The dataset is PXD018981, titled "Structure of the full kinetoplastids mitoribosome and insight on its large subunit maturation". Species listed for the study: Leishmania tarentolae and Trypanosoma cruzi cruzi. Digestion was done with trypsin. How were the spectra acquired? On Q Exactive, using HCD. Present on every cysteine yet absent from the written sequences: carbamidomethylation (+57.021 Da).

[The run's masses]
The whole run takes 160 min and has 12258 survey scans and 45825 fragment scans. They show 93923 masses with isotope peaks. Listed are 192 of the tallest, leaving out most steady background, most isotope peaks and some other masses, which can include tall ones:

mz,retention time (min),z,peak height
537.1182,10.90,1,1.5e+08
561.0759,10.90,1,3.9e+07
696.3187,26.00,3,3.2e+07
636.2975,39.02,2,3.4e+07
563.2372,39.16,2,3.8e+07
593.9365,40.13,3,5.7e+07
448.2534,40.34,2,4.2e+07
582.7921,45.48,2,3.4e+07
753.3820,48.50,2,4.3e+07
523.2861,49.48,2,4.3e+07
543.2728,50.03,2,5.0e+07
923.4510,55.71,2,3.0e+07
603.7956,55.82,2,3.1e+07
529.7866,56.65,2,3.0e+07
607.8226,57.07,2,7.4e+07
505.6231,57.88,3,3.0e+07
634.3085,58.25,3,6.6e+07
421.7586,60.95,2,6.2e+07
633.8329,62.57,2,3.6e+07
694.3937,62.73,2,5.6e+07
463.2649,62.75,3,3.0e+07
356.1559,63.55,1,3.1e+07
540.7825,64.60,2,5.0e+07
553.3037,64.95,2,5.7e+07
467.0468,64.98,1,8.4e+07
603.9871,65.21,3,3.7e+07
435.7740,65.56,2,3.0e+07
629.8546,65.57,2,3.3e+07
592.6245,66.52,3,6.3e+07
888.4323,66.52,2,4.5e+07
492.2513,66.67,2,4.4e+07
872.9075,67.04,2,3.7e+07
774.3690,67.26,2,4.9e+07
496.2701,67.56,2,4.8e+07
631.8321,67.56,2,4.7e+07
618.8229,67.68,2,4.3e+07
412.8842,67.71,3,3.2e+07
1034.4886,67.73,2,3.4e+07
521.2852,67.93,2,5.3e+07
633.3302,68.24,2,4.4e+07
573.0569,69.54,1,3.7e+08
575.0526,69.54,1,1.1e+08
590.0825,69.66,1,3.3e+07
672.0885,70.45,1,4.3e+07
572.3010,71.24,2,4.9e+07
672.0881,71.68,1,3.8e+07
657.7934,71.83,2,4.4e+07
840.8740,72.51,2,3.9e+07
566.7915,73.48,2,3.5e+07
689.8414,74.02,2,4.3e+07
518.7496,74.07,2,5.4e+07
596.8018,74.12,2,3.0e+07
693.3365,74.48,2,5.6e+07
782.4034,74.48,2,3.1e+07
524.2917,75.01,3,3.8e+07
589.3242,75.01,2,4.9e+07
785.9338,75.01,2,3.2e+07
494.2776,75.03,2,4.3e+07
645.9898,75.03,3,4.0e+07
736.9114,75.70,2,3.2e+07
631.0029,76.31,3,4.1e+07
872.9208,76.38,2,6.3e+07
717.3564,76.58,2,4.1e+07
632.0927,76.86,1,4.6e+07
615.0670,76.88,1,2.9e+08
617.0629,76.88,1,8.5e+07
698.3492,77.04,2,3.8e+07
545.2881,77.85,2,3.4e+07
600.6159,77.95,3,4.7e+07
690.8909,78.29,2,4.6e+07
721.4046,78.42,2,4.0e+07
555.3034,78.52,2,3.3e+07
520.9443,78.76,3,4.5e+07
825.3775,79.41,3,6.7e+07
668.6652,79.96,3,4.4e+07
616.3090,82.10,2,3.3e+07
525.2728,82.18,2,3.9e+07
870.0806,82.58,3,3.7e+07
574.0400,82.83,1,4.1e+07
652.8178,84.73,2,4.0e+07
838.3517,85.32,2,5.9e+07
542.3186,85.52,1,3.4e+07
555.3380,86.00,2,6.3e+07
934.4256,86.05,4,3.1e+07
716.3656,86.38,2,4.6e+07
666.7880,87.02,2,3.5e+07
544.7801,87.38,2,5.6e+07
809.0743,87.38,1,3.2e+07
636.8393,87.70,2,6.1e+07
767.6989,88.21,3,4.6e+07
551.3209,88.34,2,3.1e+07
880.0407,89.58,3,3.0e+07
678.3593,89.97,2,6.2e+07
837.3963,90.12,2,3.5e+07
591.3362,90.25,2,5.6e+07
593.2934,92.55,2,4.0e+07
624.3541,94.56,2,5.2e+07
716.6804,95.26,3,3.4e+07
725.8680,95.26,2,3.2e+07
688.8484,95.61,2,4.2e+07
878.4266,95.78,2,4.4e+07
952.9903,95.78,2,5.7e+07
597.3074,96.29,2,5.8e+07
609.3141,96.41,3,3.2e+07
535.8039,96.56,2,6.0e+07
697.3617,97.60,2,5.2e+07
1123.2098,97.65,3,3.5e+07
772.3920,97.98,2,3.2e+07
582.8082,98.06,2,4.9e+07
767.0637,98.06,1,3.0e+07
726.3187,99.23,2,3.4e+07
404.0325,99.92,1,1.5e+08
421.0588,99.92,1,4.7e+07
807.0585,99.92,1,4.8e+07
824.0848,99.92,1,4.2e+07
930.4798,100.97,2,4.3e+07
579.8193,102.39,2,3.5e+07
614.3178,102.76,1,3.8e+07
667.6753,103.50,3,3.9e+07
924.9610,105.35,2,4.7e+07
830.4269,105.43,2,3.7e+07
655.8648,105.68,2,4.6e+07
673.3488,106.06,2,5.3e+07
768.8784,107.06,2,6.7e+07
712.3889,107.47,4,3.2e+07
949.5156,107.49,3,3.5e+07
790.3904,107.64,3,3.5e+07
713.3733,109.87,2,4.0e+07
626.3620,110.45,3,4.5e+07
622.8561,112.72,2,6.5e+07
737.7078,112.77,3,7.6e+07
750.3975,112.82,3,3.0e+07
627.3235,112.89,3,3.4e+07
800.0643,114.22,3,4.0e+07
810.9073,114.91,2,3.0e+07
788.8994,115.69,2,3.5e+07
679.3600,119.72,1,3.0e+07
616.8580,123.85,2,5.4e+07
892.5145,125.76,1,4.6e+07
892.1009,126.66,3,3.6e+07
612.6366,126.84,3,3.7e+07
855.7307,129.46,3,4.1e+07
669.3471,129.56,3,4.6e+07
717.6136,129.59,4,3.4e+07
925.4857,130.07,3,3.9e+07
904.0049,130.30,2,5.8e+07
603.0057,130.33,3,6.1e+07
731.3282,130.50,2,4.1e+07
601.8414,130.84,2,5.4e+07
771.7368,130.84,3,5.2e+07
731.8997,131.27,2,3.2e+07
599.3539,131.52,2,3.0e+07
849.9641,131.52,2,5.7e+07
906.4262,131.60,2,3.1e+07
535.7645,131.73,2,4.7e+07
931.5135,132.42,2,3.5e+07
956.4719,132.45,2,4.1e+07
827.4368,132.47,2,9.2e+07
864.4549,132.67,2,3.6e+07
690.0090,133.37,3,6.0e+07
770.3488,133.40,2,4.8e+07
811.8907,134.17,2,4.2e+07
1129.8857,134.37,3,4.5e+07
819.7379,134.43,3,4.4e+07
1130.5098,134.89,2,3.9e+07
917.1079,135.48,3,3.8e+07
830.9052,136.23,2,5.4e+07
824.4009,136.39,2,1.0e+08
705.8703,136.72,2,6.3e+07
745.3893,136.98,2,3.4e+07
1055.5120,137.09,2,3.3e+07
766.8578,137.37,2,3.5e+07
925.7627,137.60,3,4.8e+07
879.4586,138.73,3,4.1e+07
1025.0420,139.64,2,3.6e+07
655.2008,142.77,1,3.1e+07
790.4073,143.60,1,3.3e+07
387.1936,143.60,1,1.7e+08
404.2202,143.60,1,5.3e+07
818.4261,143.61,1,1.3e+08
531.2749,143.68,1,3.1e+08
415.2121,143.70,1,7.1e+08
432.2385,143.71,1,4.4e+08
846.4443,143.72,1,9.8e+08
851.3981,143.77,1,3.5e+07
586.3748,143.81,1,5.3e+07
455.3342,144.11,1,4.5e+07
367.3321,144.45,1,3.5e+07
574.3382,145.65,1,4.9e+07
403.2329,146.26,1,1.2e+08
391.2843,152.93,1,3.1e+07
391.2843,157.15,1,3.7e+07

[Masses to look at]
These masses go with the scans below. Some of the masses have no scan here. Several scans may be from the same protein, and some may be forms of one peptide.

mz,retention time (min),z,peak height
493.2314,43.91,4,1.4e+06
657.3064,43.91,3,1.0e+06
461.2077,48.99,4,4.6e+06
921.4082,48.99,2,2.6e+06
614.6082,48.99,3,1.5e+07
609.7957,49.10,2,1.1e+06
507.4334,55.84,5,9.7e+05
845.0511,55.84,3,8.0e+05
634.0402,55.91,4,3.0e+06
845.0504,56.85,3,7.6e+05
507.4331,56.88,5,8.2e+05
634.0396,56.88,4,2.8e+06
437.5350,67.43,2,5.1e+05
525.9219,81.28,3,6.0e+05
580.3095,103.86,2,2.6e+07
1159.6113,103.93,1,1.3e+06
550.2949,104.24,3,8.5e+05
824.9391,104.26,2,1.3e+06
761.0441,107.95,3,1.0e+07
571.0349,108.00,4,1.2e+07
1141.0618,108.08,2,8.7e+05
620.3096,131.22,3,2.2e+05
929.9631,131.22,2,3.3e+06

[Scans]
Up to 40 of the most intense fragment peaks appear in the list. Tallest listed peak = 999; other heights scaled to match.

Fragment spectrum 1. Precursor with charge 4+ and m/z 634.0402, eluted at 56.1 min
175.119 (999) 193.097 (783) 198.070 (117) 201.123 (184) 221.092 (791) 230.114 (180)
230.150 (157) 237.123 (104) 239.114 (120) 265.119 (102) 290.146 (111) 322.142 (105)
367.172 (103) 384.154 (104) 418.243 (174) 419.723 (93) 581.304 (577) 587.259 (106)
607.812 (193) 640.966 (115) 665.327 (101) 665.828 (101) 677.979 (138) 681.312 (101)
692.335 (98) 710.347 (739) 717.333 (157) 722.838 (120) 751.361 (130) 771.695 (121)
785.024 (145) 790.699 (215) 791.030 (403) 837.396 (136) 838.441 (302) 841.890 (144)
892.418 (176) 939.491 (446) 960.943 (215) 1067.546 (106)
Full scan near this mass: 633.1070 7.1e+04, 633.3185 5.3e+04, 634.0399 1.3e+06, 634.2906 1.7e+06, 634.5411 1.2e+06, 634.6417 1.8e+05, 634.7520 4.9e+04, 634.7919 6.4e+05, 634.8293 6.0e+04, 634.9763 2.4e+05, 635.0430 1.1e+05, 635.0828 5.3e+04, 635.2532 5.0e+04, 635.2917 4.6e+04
Call: YGYTQHTTHDDFQTKEYKDR
Posterior probability: 99%
From: Uncharacterized protein (LtaPh_1612200, A0A640KCQ4)
Peak assignments:
175.119 (999)[y(1)] 193.097 (783)[a(2)] 198.070 (117)[unassigned] 201.123 (184)[unassigned] 221.092 (791)[b(2)] 230.114 (180)[TQ internal]
230.150 (157)[TK internal] 237.123 (104)[YT-CO internal] 239.114 (120)[HT internal] 265.119 (102)[YT internal] 290.146 (111)[y(2)] 322.142 (105)[GYT internal]
367.172 (103)[TQH internal] 384.154 (104)[b(3)] 418.243 (174)[y(3)] 419.723 (93)[y(6)(2+)] 581.304 (577)[y(4)] 587.259 (106)[unassigned]
607.812 (193)[y(9)(2+)] 640.966 (115)[y(15)(3+)] 665.327 (101)[y(10)(2+)] 665.828 (101)[y(10)(2+) M+1] 677.979 (138)[unassigned] 681.312 (101)[unassigned]
692.335 (98)[y(5)-H2O] 710.347 (739)[y(5)] 717.333 (157)[y(17)(3+)] 722.838 (120)[y(11)(2+)] 751.361 (130)[unassigned] 771.695 (121)[y(18)(3+)]
785.024 (145)[unassigned] 790.699 (215)[y(19)(3+)] 791.030 (403)[y(19)(3+) M+1] 837.396 (136)[unassigned] 838.441 (302)[y(6)] 841.890 (144)[y(13)(2+)]
892.418 (176)[y(14)(2+)] 939.491 (446)[y(7)] 960.943 (215)[y(15)(2+)] 1067.546 (106)[y(8)]

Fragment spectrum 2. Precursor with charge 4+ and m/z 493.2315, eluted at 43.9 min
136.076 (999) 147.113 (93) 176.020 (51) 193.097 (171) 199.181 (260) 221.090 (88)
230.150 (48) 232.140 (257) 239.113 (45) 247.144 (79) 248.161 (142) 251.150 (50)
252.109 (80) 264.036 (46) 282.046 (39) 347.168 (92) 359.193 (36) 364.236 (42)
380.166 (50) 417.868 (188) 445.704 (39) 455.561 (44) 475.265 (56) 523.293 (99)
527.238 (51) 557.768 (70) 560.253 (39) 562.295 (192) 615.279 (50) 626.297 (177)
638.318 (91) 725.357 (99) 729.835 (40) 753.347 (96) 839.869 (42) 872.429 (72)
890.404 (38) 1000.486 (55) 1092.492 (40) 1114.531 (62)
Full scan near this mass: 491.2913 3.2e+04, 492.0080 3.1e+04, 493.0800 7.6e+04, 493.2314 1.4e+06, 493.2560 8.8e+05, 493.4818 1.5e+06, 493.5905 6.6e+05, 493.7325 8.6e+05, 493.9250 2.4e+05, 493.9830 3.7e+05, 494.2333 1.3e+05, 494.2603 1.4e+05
Call: KYGYTQHTTHDDFQTK
Posterior probability: 99%
From: Uncharacterized protein (LtaPh_1612200, A0A640KCQ4)
Peak assignments:
136.076 (999)[imm Y] 147.113 (93)[y(1)] 176.020 (51)[unassigned] 193.097 (171)[YG-CO internal] 199.181 (260)[unassigned] 221.090 (88)[YG internal]
230.150 (48)[y(2)-H2O] 232.140 (257)[unassigned] 239.113 (45)[HT internal] 247.144 (79)[unassigned] 248.161 (142)[y(2)] 251.150 (50)[unassigned]
252.109 (80)[unassigned] 264.036 (46)[unassigned] 282.046 (39)[unassigned] 347.168 (92)[unassigned] 359.193 (36)[y(3)-NH3] 364.236 (42)[unassigned]
380.166 (50)[unassigned] 417.868 (188)[unassigned] 445.704 (39)[y(7)(2+)] 455.561 (44)[unassigned] 475.265 (56)[unassigned] 523.293 (99)[y(4)]
527.238 (51)[unassigned] 557.768 (70)[unassigned] 560.253 (39)[y(14)(3+)] 562.295 (192)[unassigned] 615.279 (50)[y(10)(2+)] 626.297 (177)[unassigned]
638.318 (91)[y(5)] 725.357 (99)[unassigned] 729.835 (40)[y(12)(2+)] 753.347 (96)[y(6)] 839.869 (42)[y(14)(2+)] 872.429 (72)[unassigned]
890.404 (38)[y(7)] 1000.486 (55)[unassigned] 1092.492 (40)[y(9)] 1114.531 (62)[unassigned]

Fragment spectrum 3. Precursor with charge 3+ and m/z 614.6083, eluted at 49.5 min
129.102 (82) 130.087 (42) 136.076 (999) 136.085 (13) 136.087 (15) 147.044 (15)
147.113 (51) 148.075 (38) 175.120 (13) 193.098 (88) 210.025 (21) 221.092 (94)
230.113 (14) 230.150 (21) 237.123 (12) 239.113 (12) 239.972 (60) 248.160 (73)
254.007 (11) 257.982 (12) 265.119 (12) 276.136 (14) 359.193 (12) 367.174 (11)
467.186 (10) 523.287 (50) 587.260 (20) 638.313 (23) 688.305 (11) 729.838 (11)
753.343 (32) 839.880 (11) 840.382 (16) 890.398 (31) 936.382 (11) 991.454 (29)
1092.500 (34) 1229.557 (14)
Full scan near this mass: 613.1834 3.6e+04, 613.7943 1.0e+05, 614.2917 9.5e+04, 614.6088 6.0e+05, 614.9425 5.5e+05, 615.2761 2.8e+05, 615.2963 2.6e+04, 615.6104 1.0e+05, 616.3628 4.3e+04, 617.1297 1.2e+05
Relative to scan 2, this peptide measures about 128.09 Da lighter. The peaks in common include scan 2's y(2), y(4), y(5), y(6), y(7), y(9), y(12)(2+) and y(14)(2+).
Call: YGYTQHTTHDDFQTK
Posterior probability: 99%
From: Uncharacterized protein (LtaPh_1612200, A0A640KCQ4)
Peak assignments:
129.102 (82)[y(1)-H2O] 130.087 (42)[y(1)-NH3] 136.076 (999)[imm Y] 136.085 (13)[unassigned] 136.087 (15)[unassigned] 147.044 (15)[unassigned]
147.113 (51)[y(1)] 148.075 (38)[unassigned] 175.120 (13)[unassigned] 193.098 (88)[a(2)] 210.025 (21)[unassigned] 221.092 (94)[b(2)]
230.113 (14)[TQ internal] 230.150 (21)[y(2)-H2O] 237.123 (12)[YT-CO internal] 239.113 (12)[HT internal] 239.972 (60)[unassigned] 248.160 (73)[y(2)]
254.007 (11)[unassigned] 257.982 (12)[unassigned] 265.119 (12)[YT internal] 276.136 (14)[FQ internal] 359.193 (12)[y(3)-NH3] 367.174 (11)[TQH internal]
467.186 (10)[b(4)-H2O] 523.287 (50)[y(4)] 587.260 (20)[unassigned] 638.313 (23)[y(5)] 688.305 (11)[unassigned] 729.838 (11)[y(12)(2+)]
753.343 (32)[y(6)] 839.880 (11)[y(14)(2+)] 840.382 (16)[y(14)(2+) M+1] 890.398 (31)[y(7)] 936.382 (11)[unassigned] 991.454 (29)[y(8)]
1092.500 (34)[y(9)] 1229.557 (14)[y(10)]

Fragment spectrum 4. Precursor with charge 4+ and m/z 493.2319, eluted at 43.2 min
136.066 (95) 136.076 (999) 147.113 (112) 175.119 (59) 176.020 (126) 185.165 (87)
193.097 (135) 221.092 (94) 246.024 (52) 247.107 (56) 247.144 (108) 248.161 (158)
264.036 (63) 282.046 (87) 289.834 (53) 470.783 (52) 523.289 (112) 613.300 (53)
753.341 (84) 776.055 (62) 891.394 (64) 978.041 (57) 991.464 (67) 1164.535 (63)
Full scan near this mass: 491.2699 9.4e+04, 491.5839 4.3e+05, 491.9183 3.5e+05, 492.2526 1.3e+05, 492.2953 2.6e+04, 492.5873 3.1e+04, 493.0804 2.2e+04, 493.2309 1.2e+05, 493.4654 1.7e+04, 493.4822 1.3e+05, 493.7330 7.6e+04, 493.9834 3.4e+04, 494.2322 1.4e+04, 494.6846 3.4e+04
The same precursor as scan 2. The peaks in common include that scan's y(1), y(2), y(4) and y(6).
Call: KYGYTQHTTHDDFQTK
Posterior probability: 90%
From: Uncharacterized protein (LtaPh_1612200, A0A640KCQ4)
Peak assignments:
136.066 (95)[unassigned] 136.076 (999)[imm Y] 147.113 (112)[y(1)] 175.119 (59)[unassigned] 176.020 (126)[unassigned] 185.165 (87)[unassigned]
193.097 (135)[YG-CO internal] 221.092 (94)[YG internal] 246.024 (52)[unassigned] 247.107 (56)[unassigned] 247.144 (108)[unassigned] 248.161 (158)[y(2)]
264.036 (63)[unassigned] 282.046 (87)[unassigned] 289.834 (53)[unassigned] 470.783 (52)[unassigned] 523.289 (112)[y(4)] 613.300 (53)[b(5)]
753.341 (84)[y(6)] 776.055 (62)[unassigned] 891.394 (64)[unassigned] 978.041 (57)[unassigned] 991.464 (67)[unassigned] 1164.535 (63)[unassigned]

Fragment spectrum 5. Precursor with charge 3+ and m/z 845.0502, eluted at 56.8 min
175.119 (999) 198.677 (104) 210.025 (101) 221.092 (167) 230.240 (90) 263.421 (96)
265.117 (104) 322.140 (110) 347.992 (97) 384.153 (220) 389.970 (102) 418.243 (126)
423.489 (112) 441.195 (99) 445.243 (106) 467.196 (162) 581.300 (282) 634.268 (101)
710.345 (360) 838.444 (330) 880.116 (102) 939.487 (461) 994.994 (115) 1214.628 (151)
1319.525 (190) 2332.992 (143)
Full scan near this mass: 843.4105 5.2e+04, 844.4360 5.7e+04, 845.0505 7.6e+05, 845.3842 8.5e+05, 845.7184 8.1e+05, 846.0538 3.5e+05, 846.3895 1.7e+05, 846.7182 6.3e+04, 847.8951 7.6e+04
The same neutral mass as scan 1, at another charge. Recurring here: that scan's b(2), b(3), y(1), y(3), y(4), y(5), y(6) and y(7).
Call: YGYTQHTTHDDFQTKEYKDR
Posterior probability: 90%
From: Uncharacterized protein (LtaPh_1612200, A0A640KCQ4)
Peak assignments:
175.119 (999)[y(1)] 198.677 (104)[unassigned] 210.025 (101)[unassigned] 221.092 (167)[b(2)] 230.240 (90)[unassigned] 263.421 (96)[unassigned]
265.117 (104)[YT internal] 322.140 (110)[GYT internal] 347.992 (97)[unassigned] 384.153 (220)[b(3)] 389.970 (102)[unassigned] 418.243 (126)[y(3)]
423.489 (112)[unassigned] 441.195 (99)[unassigned] 445.243 (106)[unassigned] 467.196 (162)[b(4)-H2O] 581.300 (282)[y(4)] 634.268 (101)[unassigned]
710.345 (360)[y(5)] 838.444 (330)[y(6)] 880.116 (102)[unassigned] 939.487 (461)[y(7)] 994.994 (115)[unassigned] 1214.628 (151)[y(9)]
1319.525 (190)[b(11)] 2332.992 (143)[unassigned]

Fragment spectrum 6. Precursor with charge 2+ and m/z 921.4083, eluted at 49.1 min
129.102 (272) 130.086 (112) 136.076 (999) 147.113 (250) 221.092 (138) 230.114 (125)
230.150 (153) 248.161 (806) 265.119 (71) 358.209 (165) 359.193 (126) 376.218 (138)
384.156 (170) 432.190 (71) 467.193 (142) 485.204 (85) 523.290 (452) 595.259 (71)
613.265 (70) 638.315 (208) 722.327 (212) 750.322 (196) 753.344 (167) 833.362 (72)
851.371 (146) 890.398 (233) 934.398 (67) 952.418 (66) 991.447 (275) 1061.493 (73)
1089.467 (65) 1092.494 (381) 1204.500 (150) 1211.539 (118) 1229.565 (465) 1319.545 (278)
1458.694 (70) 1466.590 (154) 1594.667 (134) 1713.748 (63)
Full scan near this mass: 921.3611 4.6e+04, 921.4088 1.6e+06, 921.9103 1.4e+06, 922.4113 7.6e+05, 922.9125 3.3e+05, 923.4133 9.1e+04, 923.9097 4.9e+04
The same neutral mass as scan 3, at another charge and at about the same time. The peaks in common include that scan's y(2), y(4), y(5), y(6), y(7), y(8), y(9) and y(10).
Call: YGYTQHTTHDDFQTK
Posterior probability: 98%
From: Uncharacterized protein (LtaPh_1612200, A0A640KCQ4)
Peak assignments:
129.102 (272)[y(1)-H2O] 130.086 (112)[y(1)-NH3] 136.076 (999)[imm Y] 147.113 (250)[y(1)] 221.092 (138)[b(2)] 230.114 (125)[TQ internal]
230.150 (153)[y(2)-H2O] 248.161 (806)[y(2)] 265.119 (71)[YT internal] 358.209 (165)[y(3)-H2O] 359.193 (126)[y(3)-NH3] 376.218 (138)[y(3)]
384.156 (170)[b(3)] 432.190 (71)[unassigned] 467.193 (142)[b(4)-H2O] 485.204 (85)[b(4)] 523.290 (452)[y(4)] 595.259 (71)[b(5)-H2O]
613.265 (70)[b(5)] 638.315 (208)[y(5)] 722.327 (212)[a(6)] 750.322 (196)[b(6)] 753.344 (167)[y(6)] 833.362 (72)[b(7)-H2O]
851.371 (146)[b(7)] 890.398 (233)[y(7)] 934.398 (67)[b(8)-H2O] 952.418 (66)[b(8)] 991.447 (275)[y(8)] 1061.493 (73)[unassigned]
1089.467 (65)[b(9)] 1092.494 (381)[y(9)] 1204.500 (150)[b(10)] 1211.539 (118)[y(10)-H2O] 1229.565 (465)[y(10)] 1319.545 (278)[b(11)]
1458.694 (70)[unassigned] 1466.590 (154)[b(12)] 1594.667 (134)[b(13)] 1713.748 (63)[unassigned]

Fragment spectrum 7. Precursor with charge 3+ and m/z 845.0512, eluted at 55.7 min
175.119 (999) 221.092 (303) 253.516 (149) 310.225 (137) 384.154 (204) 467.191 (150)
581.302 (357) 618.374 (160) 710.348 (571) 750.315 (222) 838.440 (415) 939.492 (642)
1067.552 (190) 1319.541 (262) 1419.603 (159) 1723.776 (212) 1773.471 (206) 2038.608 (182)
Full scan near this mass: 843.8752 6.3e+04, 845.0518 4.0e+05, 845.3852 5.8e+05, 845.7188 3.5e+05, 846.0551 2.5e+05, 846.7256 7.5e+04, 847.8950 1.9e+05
Same neutral mass as scan 1, in a different charge state and at about the same time. Recurring here: that scan's b(2), b(3), y(1), y(4), y(5), y(6), y(7) and y(8).
Call: YGYTQHTTHDDFQTKEYKDR
Posterior probability: 99%
From: Uncharacterized protein (LtaPh_1612200, A0A640KCQ4)
Peak assignments:
175.119 (999)[y(1)] 221.092 (303)[b(2)] 253.516 (149)[unassigned] 310.225 (137)[unassigned] 384.154 (204)[b(3)] 467.191 (150)[b(4)-H2O]
581.302 (357)[y(4)] 618.374 (160)[unassigned] 710.348 (571)[y(5)] 750.315 (222)[b(6)] 838.440 (415)[y(6)] 939.492 (642)[y(7)]
1067.552 (190)[y(8)] 1319.541 (262)[b(11)] 1419.603 (159)[unassigned] 1723.776 (212)[unassigned] 1773.471 (206)[unassigned] 2038.608 (182)[unassigned]

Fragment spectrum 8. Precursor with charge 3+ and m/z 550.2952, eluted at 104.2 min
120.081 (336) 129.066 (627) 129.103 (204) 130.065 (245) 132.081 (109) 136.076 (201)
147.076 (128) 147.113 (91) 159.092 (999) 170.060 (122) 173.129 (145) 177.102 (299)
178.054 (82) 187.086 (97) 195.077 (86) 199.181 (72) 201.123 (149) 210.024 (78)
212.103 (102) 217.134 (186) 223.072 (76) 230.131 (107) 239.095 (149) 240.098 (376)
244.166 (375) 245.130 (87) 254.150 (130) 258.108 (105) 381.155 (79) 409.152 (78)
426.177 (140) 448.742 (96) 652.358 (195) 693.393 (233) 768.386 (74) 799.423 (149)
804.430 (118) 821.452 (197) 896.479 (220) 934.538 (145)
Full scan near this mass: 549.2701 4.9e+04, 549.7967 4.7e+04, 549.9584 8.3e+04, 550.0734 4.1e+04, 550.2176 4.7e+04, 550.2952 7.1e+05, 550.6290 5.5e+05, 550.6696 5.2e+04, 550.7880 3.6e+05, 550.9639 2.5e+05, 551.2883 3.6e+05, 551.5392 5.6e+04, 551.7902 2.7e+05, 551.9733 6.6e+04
Call: EQWASLIQGKYTPK
Posterior probability: 90%
From: Uncharacterized protein (LtaPh_1612200, A0A640KCQ4)
Peak assignments:
120.081 (336)[unassigned] 129.066 (627)[unassigned] 129.103 (204)[y(1)-H2O] 130.065 (245)[unassigned] 132.081 (109)[unassigned] 136.076 (201)[imm Y]
147.076 (128)[unassigned] 147.113 (91)[y(1)] 159.092 (999)[imm W] 170.060 (122)[unassigned] 173.129 (145)[unassigned] 177.102 (299)[unassigned]
178.054 (82)[unassigned] 187.086 (97)[unassigned] 195.077 (86)[unassigned] 199.181 (72)[unassigned] 201.123 (149)[unassigned] 210.024 (78)[unassigned]
212.103 (102)[unassigned] 217.134 (186)[unassigned] 223.072 (76)[unassigned] 230.131 (107)[unassigned] 239.095 (149)[unassigned] 240.098 (376)[b(2)-H2O]
244.166 (375)[y(2)] 245.130 (87)[unassigned] 254.150 (130)[unassigned] 258.108 (105)[b(2)] 381.155 (79)[unassigned] 409.152 (78)[unassigned]
426.177 (140)[b(3)-H2O] 448.742 (96)[unassigned] 652.358 (195)[unassigned] 693.393 (233)[y(6)] 768.386 (74)[unassigned] 799.423 (149)[unassigned]
804.430 (118)[y(7)-NH3] 821.452 (197)[y(7)] 896.479 (220)[unassigned] 934.538 (145)[y(8)]

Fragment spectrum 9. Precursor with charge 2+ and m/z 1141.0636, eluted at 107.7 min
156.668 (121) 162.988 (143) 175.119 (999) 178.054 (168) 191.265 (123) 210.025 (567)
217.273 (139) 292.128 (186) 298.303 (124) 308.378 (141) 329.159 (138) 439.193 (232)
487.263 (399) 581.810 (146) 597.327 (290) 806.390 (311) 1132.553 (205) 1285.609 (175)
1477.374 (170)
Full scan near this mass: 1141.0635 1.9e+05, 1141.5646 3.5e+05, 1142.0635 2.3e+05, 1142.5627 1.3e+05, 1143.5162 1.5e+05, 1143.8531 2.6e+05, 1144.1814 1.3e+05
Call: QYFYNPQAFSVIPERHER
Posterior probability: 60%
From: Uncharacterized protein (LtaPh_1612200, A0A640KCQ4), if the peptide is right
Peak assignments:
156.668 (121)[unassigned] 162.988 (143)[unassigned] 175.119 (999)[y(1)] 178.054 (168)[unassigned] 191.265 (123)[unassigned] 210.025 (567)[unassigned]
217.273 (139)[unassigned] 292.128 (186)[b(2)] 298.303 (124)[unassigned] 308.378 (141)[unassigned] 329.159 (138)[unassigned] 439.193 (232)[b(3)]
487.263 (399)[unassigned] 581.810 (146)[unassigned] 597.327 (290)[y(4)] 806.390 (311)[y(6)-NH3] 1132.553 (205)[precursor-NH3(2+)] 1285.609 (175)[unassigned]
1477.374 (170)[unassigned]

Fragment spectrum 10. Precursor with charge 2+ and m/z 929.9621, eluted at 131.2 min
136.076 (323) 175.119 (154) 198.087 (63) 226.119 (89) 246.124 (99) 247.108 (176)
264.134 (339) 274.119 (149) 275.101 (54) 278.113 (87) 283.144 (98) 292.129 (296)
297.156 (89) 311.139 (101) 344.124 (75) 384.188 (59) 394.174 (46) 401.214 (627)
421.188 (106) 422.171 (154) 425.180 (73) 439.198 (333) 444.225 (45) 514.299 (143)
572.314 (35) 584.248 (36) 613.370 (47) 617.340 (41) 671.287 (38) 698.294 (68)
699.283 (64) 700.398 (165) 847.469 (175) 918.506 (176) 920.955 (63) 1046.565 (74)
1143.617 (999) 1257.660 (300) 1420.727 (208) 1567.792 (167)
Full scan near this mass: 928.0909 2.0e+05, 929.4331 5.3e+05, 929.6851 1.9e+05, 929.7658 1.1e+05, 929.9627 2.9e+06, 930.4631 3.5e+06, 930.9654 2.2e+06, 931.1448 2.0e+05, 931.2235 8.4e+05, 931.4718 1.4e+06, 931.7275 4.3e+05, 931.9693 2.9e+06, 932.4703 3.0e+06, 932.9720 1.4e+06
Call: QYFYNPQAFSVIPER
Posterior probability: 99%
From: Uncharacterized protein (LtaPh_1612200, A0A640KCQ4)
Peak assignments:
136.076 (323)[imm Y] 175.119 (154)[y(1)] 198.087 (63)[unassigned] 226.119 (89)[PQ internal] 246.124 (99)[unassigned] 247.108 (176)[unassigned]
264.134 (339)[a(2)] 274.119 (149)[b(2)-H2O] 275.101 (54)[b(2)-NH3] 278.113 (87)[YN internal] 283.144 (98)[YF-CO internal] 292.129 (296)[b(2)]
297.156 (89)[PQA internal] 311.139 (101)[YF internal] 344.124 (75)[unassigned] 384.188 (59)[y(3)-NH3] 394.174 (46)[unassigned] 401.214 (627)[y(3)]
421.188 (106)[b(3)-H2O] 422.171 (154)[b(3)-NH3] 425.180 (73)[FYN internal] 439.198 (333)[b(3)] 444.225 (45)[PQAF internal] 514.299 (143)[y(4)]
572.314 (35)[y(10)(2+)] 584.248 (36)[b(4)-H2O] 613.370 (47)[y(5)] 617.340 (41)[unassigned] 671.287 (38)[unassigned] 698.294 (68)[b(5)-H2O]
699.283 (64)[b(5)-NH3] 700.398 (165)[y(6)] 847.469 (175)[y(7)] 918.506 (176)[y(8)] 920.955 (63)[precursor-H2O(2+)] 1046.565 (74)[y(9)]
1143.617 (999)[y(10)] 1257.660 (300)[y(11)] 1420.727 (208)[y(12)] 1567.792 (167)[y(13)]

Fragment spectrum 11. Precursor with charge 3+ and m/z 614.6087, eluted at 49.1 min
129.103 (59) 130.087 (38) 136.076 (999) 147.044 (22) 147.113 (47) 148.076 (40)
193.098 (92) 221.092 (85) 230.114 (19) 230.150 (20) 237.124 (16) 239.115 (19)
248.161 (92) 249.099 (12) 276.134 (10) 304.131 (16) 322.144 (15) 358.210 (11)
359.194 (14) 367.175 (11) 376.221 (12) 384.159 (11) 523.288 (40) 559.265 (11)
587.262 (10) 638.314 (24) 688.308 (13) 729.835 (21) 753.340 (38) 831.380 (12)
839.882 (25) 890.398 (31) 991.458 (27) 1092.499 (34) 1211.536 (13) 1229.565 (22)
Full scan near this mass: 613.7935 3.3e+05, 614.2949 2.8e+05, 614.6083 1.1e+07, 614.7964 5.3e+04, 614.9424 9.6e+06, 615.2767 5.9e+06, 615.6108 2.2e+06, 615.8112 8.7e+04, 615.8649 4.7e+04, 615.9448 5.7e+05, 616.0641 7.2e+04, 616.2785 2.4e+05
Same precursor as scan 3 and at about the same time. The peaks in common include scan 3's y(5), y(6), y(7), y(8), y(9), y(10), y(12)(2+) and y(14)(2+).
Call: YGYTQHTTHDDFQTK
Posterior probability: 99%
From: Uncharacterized protein (LtaPh_1612200, A0A640KCQ4)
Peak assignments:
129.103 (59)[y(1)-H2O] 130.087 (38)[y(1)-NH3] 136.076 (999)[imm Y] 147.044 (22)[unassigned] 147.113 (47)[y(1)] 148.076 (40)[unassigned]
193.098 (92)[a(2)] 221.092 (85)[b(2)] 230.114 (19)[TQ internal] 230.150 (20)[y(2)-H2O] 237.124 (16)[unassigned] 239.115 (19)[HT internal]
248.161 (92)[y(2)] 249.099 (12)[unassigned] 276.134 (10)[FQ internal] 304.131 (16)[unassigned] 322.144 (15)[unassigned] 358.210 (11)[y(3)-H2O]
359.194 (14)[y(3)-NH3] 367.175 (11)[TQH internal] 376.221 (12)[y(3)] 384.159 (11)[b(3)] 523.288 (40)[y(4)] 559.265 (11)[unassigned]
587.262 (10)[unassigned] 638.314 (24)[y(5)] 688.308 (13)[unassigned] 729.835 (21)[y(12)(2+)] 753.340 (38)[y(6)] 831.380 (12)[unassigned]
839.882 (25)[y(14)(2+)] 890.398 (31)[y(7)] 991.458 (27)[y(8)] 1092.499 (34)[y(9)] 1211.536 (13)[y(10)-H2O] 1229.565 (22)[y(10)]

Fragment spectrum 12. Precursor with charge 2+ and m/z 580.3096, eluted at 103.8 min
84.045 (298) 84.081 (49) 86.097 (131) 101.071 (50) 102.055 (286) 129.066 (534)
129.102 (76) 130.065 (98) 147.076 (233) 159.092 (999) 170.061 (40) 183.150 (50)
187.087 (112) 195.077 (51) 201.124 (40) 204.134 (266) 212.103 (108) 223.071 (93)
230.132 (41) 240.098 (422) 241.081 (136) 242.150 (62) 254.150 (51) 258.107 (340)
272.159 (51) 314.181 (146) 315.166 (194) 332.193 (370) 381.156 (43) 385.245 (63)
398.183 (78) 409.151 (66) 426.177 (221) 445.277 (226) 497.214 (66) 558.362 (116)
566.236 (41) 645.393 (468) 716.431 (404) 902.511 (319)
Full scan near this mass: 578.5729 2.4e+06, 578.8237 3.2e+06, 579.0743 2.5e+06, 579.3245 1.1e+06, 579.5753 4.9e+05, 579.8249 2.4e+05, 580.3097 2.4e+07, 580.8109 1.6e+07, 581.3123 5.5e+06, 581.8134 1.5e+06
Against scan 8, the neutral mass is about 489.26 Da lighter. Recurring here: that scan's b(2). Moved by the same mass: scan 8's y(6) to 204.134 (y(2) here), y(7) to 332.193 (y(3) here), y(8) to 445.277 (y(4) here).
Call: EQWASLIQGK
Posterior probability: 99%
From: Uncharacterized protein (LtaPh_1612200, A0A640KCQ4)
Peak assignments:
84.045 (298)[imm E-H2O] 84.081 (49)[imm K-NH3] 86.097 (131)[imm L/I] 101.071 (50)[imm Q] 102.055 (286)[a(1)] 129.066 (534)[unassigned]
129.102 (76)[y(1)-H2O] 130.065 (98)[unassigned] 147.076 (233)[unassigned] 159.092 (999)[imm W] 170.061 (40)[unassigned] 183.150 (50)[unassigned]
187.087 (112)[unassigned] 195.077 (51)[unassigned] 201.124 (40)[SL internal] 204.134 (266)[y(2)] 212.103 (108)[unassigned] 223.071 (93)[unassigned]
230.132 (41)[unassigned] 240.098 (422)[b(2)-H2O] 241.081 (136)[b(2)-NH3] 242.150 (62)[IQ internal] 254.150 (51)[ASL-H2O internal] 258.107 (340)[b(2)]
272.159 (51)[ASL internal] 314.181 (146)[y(3)-H2O] 315.166 (194)[y(3)-NH3] 332.193 (370)[y(3)] 381.156 (43)[unassigned] 385.245 (63)[ASLI internal]
398.183 (78)[unassigned] 409.151 (66)[unassigned] 426.177 (221)[b(3)-H2O] 445.277 (226)[y(4)] 497.214 (66)[b(4)-H2O] 558.362 (116)[y(5)]
566.236 (41)[unassigned] 645.393 (468)[y(6)] 716.431 (404)[y(7)] 902.511 (319)[y(8)]

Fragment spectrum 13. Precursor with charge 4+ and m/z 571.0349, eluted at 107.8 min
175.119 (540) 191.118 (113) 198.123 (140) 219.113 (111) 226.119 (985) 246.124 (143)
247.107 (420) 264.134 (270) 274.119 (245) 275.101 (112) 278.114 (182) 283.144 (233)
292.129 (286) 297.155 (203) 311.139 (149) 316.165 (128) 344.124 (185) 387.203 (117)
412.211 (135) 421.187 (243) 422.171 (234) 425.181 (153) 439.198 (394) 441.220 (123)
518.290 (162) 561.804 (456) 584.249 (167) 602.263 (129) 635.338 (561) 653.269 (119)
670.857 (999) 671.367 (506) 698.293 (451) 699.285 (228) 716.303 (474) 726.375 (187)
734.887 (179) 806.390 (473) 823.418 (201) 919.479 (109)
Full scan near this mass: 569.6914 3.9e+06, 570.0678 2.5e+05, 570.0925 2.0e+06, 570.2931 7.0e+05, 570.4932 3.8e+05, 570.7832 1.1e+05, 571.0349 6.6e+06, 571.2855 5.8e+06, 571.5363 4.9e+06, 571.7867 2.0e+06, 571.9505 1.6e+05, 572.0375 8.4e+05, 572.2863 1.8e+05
Compared with scan 10, this peptide measures about 422.20 Da heavier. Recurring here: that scan's b(2), b(3) and y(1). Shifted by that mass: scan 10's y(3) to 823.418 (y(6) here).
Call: QYFYNPQAFSVIPERHER
Posterior probability: 99%
From: Uncharacterized protein (LtaPh_1612200, A0A640KCQ4)
Peak assignments:
175.119 (540)[y(1)] 191.118 (113)[AF-CO internal] 198.123 (140)[PQ-CO internal] 219.113 (111)[AF internal] 226.119 (985)[PQ internal] 246.124 (143)[unassigned]
247.107 (420)[unassigned] 264.134 (270)[a(2)] 274.119 (245)[b(2)-H2O] 275.101 (112)[b(2)-NH3] 278.114 (182)[YN internal] 283.144 (233)[YF-CO internal]
292.129 (286)[b(2)] 297.155 (203)[PQA internal] 311.139 (149)[YF internal] 316.165 (128)[unassigned] 344.124 (185)[unassigned] 387.203 (117)[unassigned]
412.211 (135)[y(6)(2+)] 421.187 (243)[b(3)-H2O] 422.171 (234)[b(3)-NH3] 425.181 (153)[FYN internal] 439.198 (394)[b(3)] 441.220 (123)[y(3)]
518.290 (162)[y(8)(2+)] 561.804 (456)[y(9)(2+)] 584.249 (167)[b(4)-H2O] 602.263 (129)[b(4)] 635.338 (561)[y(10)(2+)] 653.269 (119)[unassigned]
670.857 (999)[y(11)(2+)] 671.367 (506)[unassigned] 698.293 (451)[b(5)-H2O] 699.285 (228)[unassigned] 716.303 (474)[b(5)] 726.375 (187)[unassigned]
734.887 (179)[y(12)(2+)] 806.390 (473)[y(6)-NH3] 823.418 (201)[y(6)] 919.479 (109)[y(7)-NH3]

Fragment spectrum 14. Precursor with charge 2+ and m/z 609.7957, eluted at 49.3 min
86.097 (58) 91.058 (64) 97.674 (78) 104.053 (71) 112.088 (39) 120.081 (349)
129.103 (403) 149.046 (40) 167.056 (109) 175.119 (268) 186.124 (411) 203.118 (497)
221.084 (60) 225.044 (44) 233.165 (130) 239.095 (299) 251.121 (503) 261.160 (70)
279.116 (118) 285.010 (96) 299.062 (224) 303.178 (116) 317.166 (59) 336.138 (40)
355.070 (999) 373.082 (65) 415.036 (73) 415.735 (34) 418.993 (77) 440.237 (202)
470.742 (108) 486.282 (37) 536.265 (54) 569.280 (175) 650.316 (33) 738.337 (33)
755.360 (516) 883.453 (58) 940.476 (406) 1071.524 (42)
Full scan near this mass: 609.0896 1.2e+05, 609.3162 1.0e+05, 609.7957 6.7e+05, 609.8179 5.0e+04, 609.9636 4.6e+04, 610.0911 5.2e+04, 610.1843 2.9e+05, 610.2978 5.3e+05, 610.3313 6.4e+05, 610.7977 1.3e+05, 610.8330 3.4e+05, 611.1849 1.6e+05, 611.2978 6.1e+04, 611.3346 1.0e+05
Call: FMGKWEHQR
Posterior probability: 99%
From: Uncharacterized protein (LtaPh_1612200, A0A640KCQ4)
Peak assignments:
86.097 (58)[unassigned] 91.058 (64)[unassigned] 97.674 (78)[unassigned] 104.053 (71)[imm M] 112.088 (39)[imm R-NH3] 120.081 (349)[imm F]
129.103 (403)[unassigned] 149.046 (40)[unassigned] 167.056 (109)[unassigned] 175.119 (268)[y(1)] 186.124 (411)[GK internal] 203.118 (497)[unassigned]
221.084 (60)[unassigned] 225.044 (44)[unassigned] 233.165 (130)[unassigned] 239.095 (299)[unassigned] 251.121 (503)[a(2)] 261.160 (70)[unassigned]
279.116 (118)[b(2)] 285.010 (96)[unassigned] 299.062 (224)[unassigned] 303.178 (116)[y(2)] 317.166 (59)[MGK internal] 336.138 (40)[b(3)]
355.070 (999)[unassigned] 373.082 (65)[unassigned] 415.036 (73)[unassigned] 415.735 (34)[unassigned] 418.993 (77)[unassigned] 440.237 (202)[y(3)]
470.742 (108)[y(7)(2+)] 486.282 (37)[unassigned] 536.265 (54)[y(8)(2+)] 569.280 (175)[y(4)] 650.316 (33)[b(5)] 738.337 (33)[y(5)-NH3]
755.360 (516)[y(5)] 883.453 (58)[y(6)] 940.476 (406)[y(7)] 1071.524 (42)[y(8)]

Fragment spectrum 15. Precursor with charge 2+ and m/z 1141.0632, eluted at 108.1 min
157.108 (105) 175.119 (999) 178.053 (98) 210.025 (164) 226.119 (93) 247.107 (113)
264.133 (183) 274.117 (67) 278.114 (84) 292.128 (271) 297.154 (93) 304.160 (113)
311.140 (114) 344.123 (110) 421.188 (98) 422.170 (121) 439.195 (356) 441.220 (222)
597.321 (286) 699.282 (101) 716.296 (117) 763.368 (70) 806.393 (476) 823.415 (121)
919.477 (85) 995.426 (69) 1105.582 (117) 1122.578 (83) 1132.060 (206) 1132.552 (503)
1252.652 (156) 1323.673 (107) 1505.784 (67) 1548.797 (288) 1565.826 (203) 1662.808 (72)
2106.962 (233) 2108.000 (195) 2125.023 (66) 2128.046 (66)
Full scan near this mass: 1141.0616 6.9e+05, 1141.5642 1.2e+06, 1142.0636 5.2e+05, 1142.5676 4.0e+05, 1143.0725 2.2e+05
The same neutral mass as scan 13, at another charge and at about the same time. Recurring here: that scan's b(2), b(3), b(5), y(1), y(3) and y(6).
Call: QYFYNPQAFSVIPERHER
Posterior probability: 90%
From: Uncharacterized protein (LtaPh_1612200, A0A640KCQ4)
Peak assignments:
157.108 (105)[y(1)-H2O] 175.119 (999)[y(1)] 178.053 (98)[unassigned] 210.025 (164)[unassigned] 226.119 (93)[PQ internal] 247.107 (113)[unassigned]
264.133 (183)[a(2)] 274.117 (67)[b(2)-H2O] 278.114 (84)[YN internal] 292.128 (271)[b(2)] 297.154 (93)[PQA internal] 304.160 (113)[y(2)]
311.140 (114)[YF internal] 344.123 (110)[unassigned] 421.188 (98)[b(3)-H2O] 422.170 (121)[b(3)-NH3] 439.195 (356)[b(3)] 441.220 (222)[y(3)]
597.321 (286)[y(4)] 699.282 (101)[b(5)-NH3] 716.296 (117)[b(5)] 763.368 (70)[unassigned] 806.393 (476)[y(6)-NH3] 823.415 (121)[y(6)]
919.477 (85)[y(7)-NH3] 995.426 (69)[b(8)-NH3] 1105.582 (117)[y(9)-NH3] 1122.578 (83)[unassigned] 1132.060 (206)[precursor-H2O(2+)] 1132.552 (503)[precursor-NH3(2+)]
1252.652 (156)[y(10)-NH3] 1323.673 (107)[y(11)-NH3] 1505.784 (67)[unassigned] 1548.797 (288)[y(13)-NH3] 1565.826 (203)[y(13)] 1662.808 (72)[y(14)-NH3]
2106.962 (233)[b(17)] 2108.000 (195)[unassigned] 2125.023 (66)[unassigned] 2128.046 (66)[unassigned]

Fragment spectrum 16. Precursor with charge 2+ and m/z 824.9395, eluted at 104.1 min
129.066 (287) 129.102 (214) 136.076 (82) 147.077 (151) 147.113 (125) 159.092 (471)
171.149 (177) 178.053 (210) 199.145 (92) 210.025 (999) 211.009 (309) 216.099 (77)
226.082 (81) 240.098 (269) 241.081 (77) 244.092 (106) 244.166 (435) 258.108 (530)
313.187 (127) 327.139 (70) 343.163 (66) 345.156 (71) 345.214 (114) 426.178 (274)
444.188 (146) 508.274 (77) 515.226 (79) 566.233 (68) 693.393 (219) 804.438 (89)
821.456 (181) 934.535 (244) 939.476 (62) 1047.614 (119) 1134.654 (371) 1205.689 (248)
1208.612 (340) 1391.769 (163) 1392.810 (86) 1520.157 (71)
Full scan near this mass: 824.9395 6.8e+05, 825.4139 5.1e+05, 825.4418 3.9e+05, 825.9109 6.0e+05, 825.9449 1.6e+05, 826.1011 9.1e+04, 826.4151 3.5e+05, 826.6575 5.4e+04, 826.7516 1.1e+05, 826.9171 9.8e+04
The same neutral mass as scan 8, at another charge and at about the same time. Shared peaks include that scan's b(2), y(1), y(2), y(6), y(7) and y(8).
Call: EQWASLIQGKYTPK
Posterior probability: 99%
From: Uncharacterized protein (LtaPh_1612200, A0A640KCQ4)
Peak assignments:
129.066 (287)[unassigned] 129.102 (214)[y(1)-H2O] 136.076 (82)[imm Y] 147.077 (151)[unassigned] 147.113 (125)[y(1)] 159.092 (471)[imm W]
171.149 (177)[unassigned] 178.053 (210)[unassigned] 199.145 (92)[unassigned] 210.025 (999)[unassigned] 211.009 (309)[unassigned] 216.099 (77)[unassigned]
226.082 (81)[unassigned] 240.098 (269)[b(2)-H2O] 241.081 (77)[b(2)-NH3] 244.092 (106)[unassigned] 244.166 (435)[y(2)] 258.108 (530)[b(2)]
313.187 (127)[unassigned] 327.139 (70)[unassigned] 343.163 (66)[unassigned] 345.156 (71)[WAS internal] 345.214 (114)[y(3)] 426.178 (274)[b(3)-H2O]
444.188 (146)[b(3)] 508.274 (77)[y(4)] 515.226 (79)[b(4)] 566.233 (68)[unassigned] 693.393 (219)[y(6)] 804.438 (89)[unassigned]
821.456 (181)[y(7)] 934.535 (244)[y(8)] 939.476 (62)[unassigned] 1047.614 (119)[y(9)] 1134.654 (371)[y(10)] 1205.689 (248)[y(11)]
1208.612 (340)[unassigned] 1391.769 (163)[y(12)] 1392.810 (86)[unassigned] 1520.157 (71)[unassigned]

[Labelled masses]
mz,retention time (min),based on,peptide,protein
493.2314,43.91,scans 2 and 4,KYGYTQHTTHDDFQTK,Uncharacterized protein (A0A640KCQ4)
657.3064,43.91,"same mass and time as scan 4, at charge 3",KYGYTQHTTHDDFQTK,Uncharacterized protein (A0A640KCQ4)
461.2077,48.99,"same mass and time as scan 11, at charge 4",YGYTQHTTHDDFQTK,Uncharacterized protein (A0A640KCQ4)
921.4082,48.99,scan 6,YGYTQHTTHDDFQTK,Uncharacterized protein (A0A640KCQ4)
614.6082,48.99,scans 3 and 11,YGYTQHTTHDDFQTK,Uncharacterized protein (A0A640KCQ4)
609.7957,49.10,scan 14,FMGKWEHQR,Uncharacterized protein (A0A640KCQ4)
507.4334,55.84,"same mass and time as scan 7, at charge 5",YGYTQHTTHDDFQTKEYKDR,Uncharacterized protein (A0A640KCQ4)
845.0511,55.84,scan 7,YGYTQHTTHDDFQTKEYKDR,Uncharacterized protein (A0A640KCQ4)
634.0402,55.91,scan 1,YGYTQHTTHDDFQTKEYKDR,Uncharacterized protein (A0A640KCQ4)
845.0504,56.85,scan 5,YGYTQHTTHDDFQTKEYKDR,Uncharacterized protein (A0A640KCQ4)
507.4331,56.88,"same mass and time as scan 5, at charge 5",YGYTQHTTHDDFQTKEYKDR,Uncharacterized protein (A0A640KCQ4)
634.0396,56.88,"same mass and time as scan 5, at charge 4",YGYTQHTTHDDFQTKEYKDR,Uncharacterized protein (A0A640KCQ4)
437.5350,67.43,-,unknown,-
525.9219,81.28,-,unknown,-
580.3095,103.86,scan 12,EQWASLIQGK,Uncharacterized protein (A0A640KCQ4)
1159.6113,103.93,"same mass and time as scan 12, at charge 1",EQWASLIQGK,Uncharacterized protein (A0A640KCQ4)
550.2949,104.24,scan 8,EQWASLIQGKYTPK,Uncharacterized protein (A0A640KCQ4)
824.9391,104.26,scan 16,EQWASLIQGKYTPK,Uncharacterized protein (A0A640KCQ4)
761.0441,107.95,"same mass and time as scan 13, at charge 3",QYFYNPQAFSVIPERHER,Uncharacterized protein (A0A640KCQ4)
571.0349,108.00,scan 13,QYFYNPQAFSVIPERHER,Uncharacterized protein (A0A640KCQ4)
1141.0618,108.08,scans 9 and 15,QYFYNPQAFSVIPERHER,Uncharacterized protein (A0A640KCQ4)
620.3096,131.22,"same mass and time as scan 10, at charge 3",QYFYNPQAFSVIPER,Uncharacterized protein (A0A640KCQ4)
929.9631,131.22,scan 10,QYFYNPQAFSVIPER,Uncharacterized protein (A0A640KCQ4)

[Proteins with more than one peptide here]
- Scans 1, 2, 3, 4, 5, 6, 7, 8, 10, 11, 12, 13, 14, 15 and 16: 8 peptides of Uncharacterized protein (LtaPh_1612200, A0A640KCQ4). These scans cover residues 837-850, 853-873, 878-895 and 899-907 of its 1813 residues. Scan 9 may belong here too.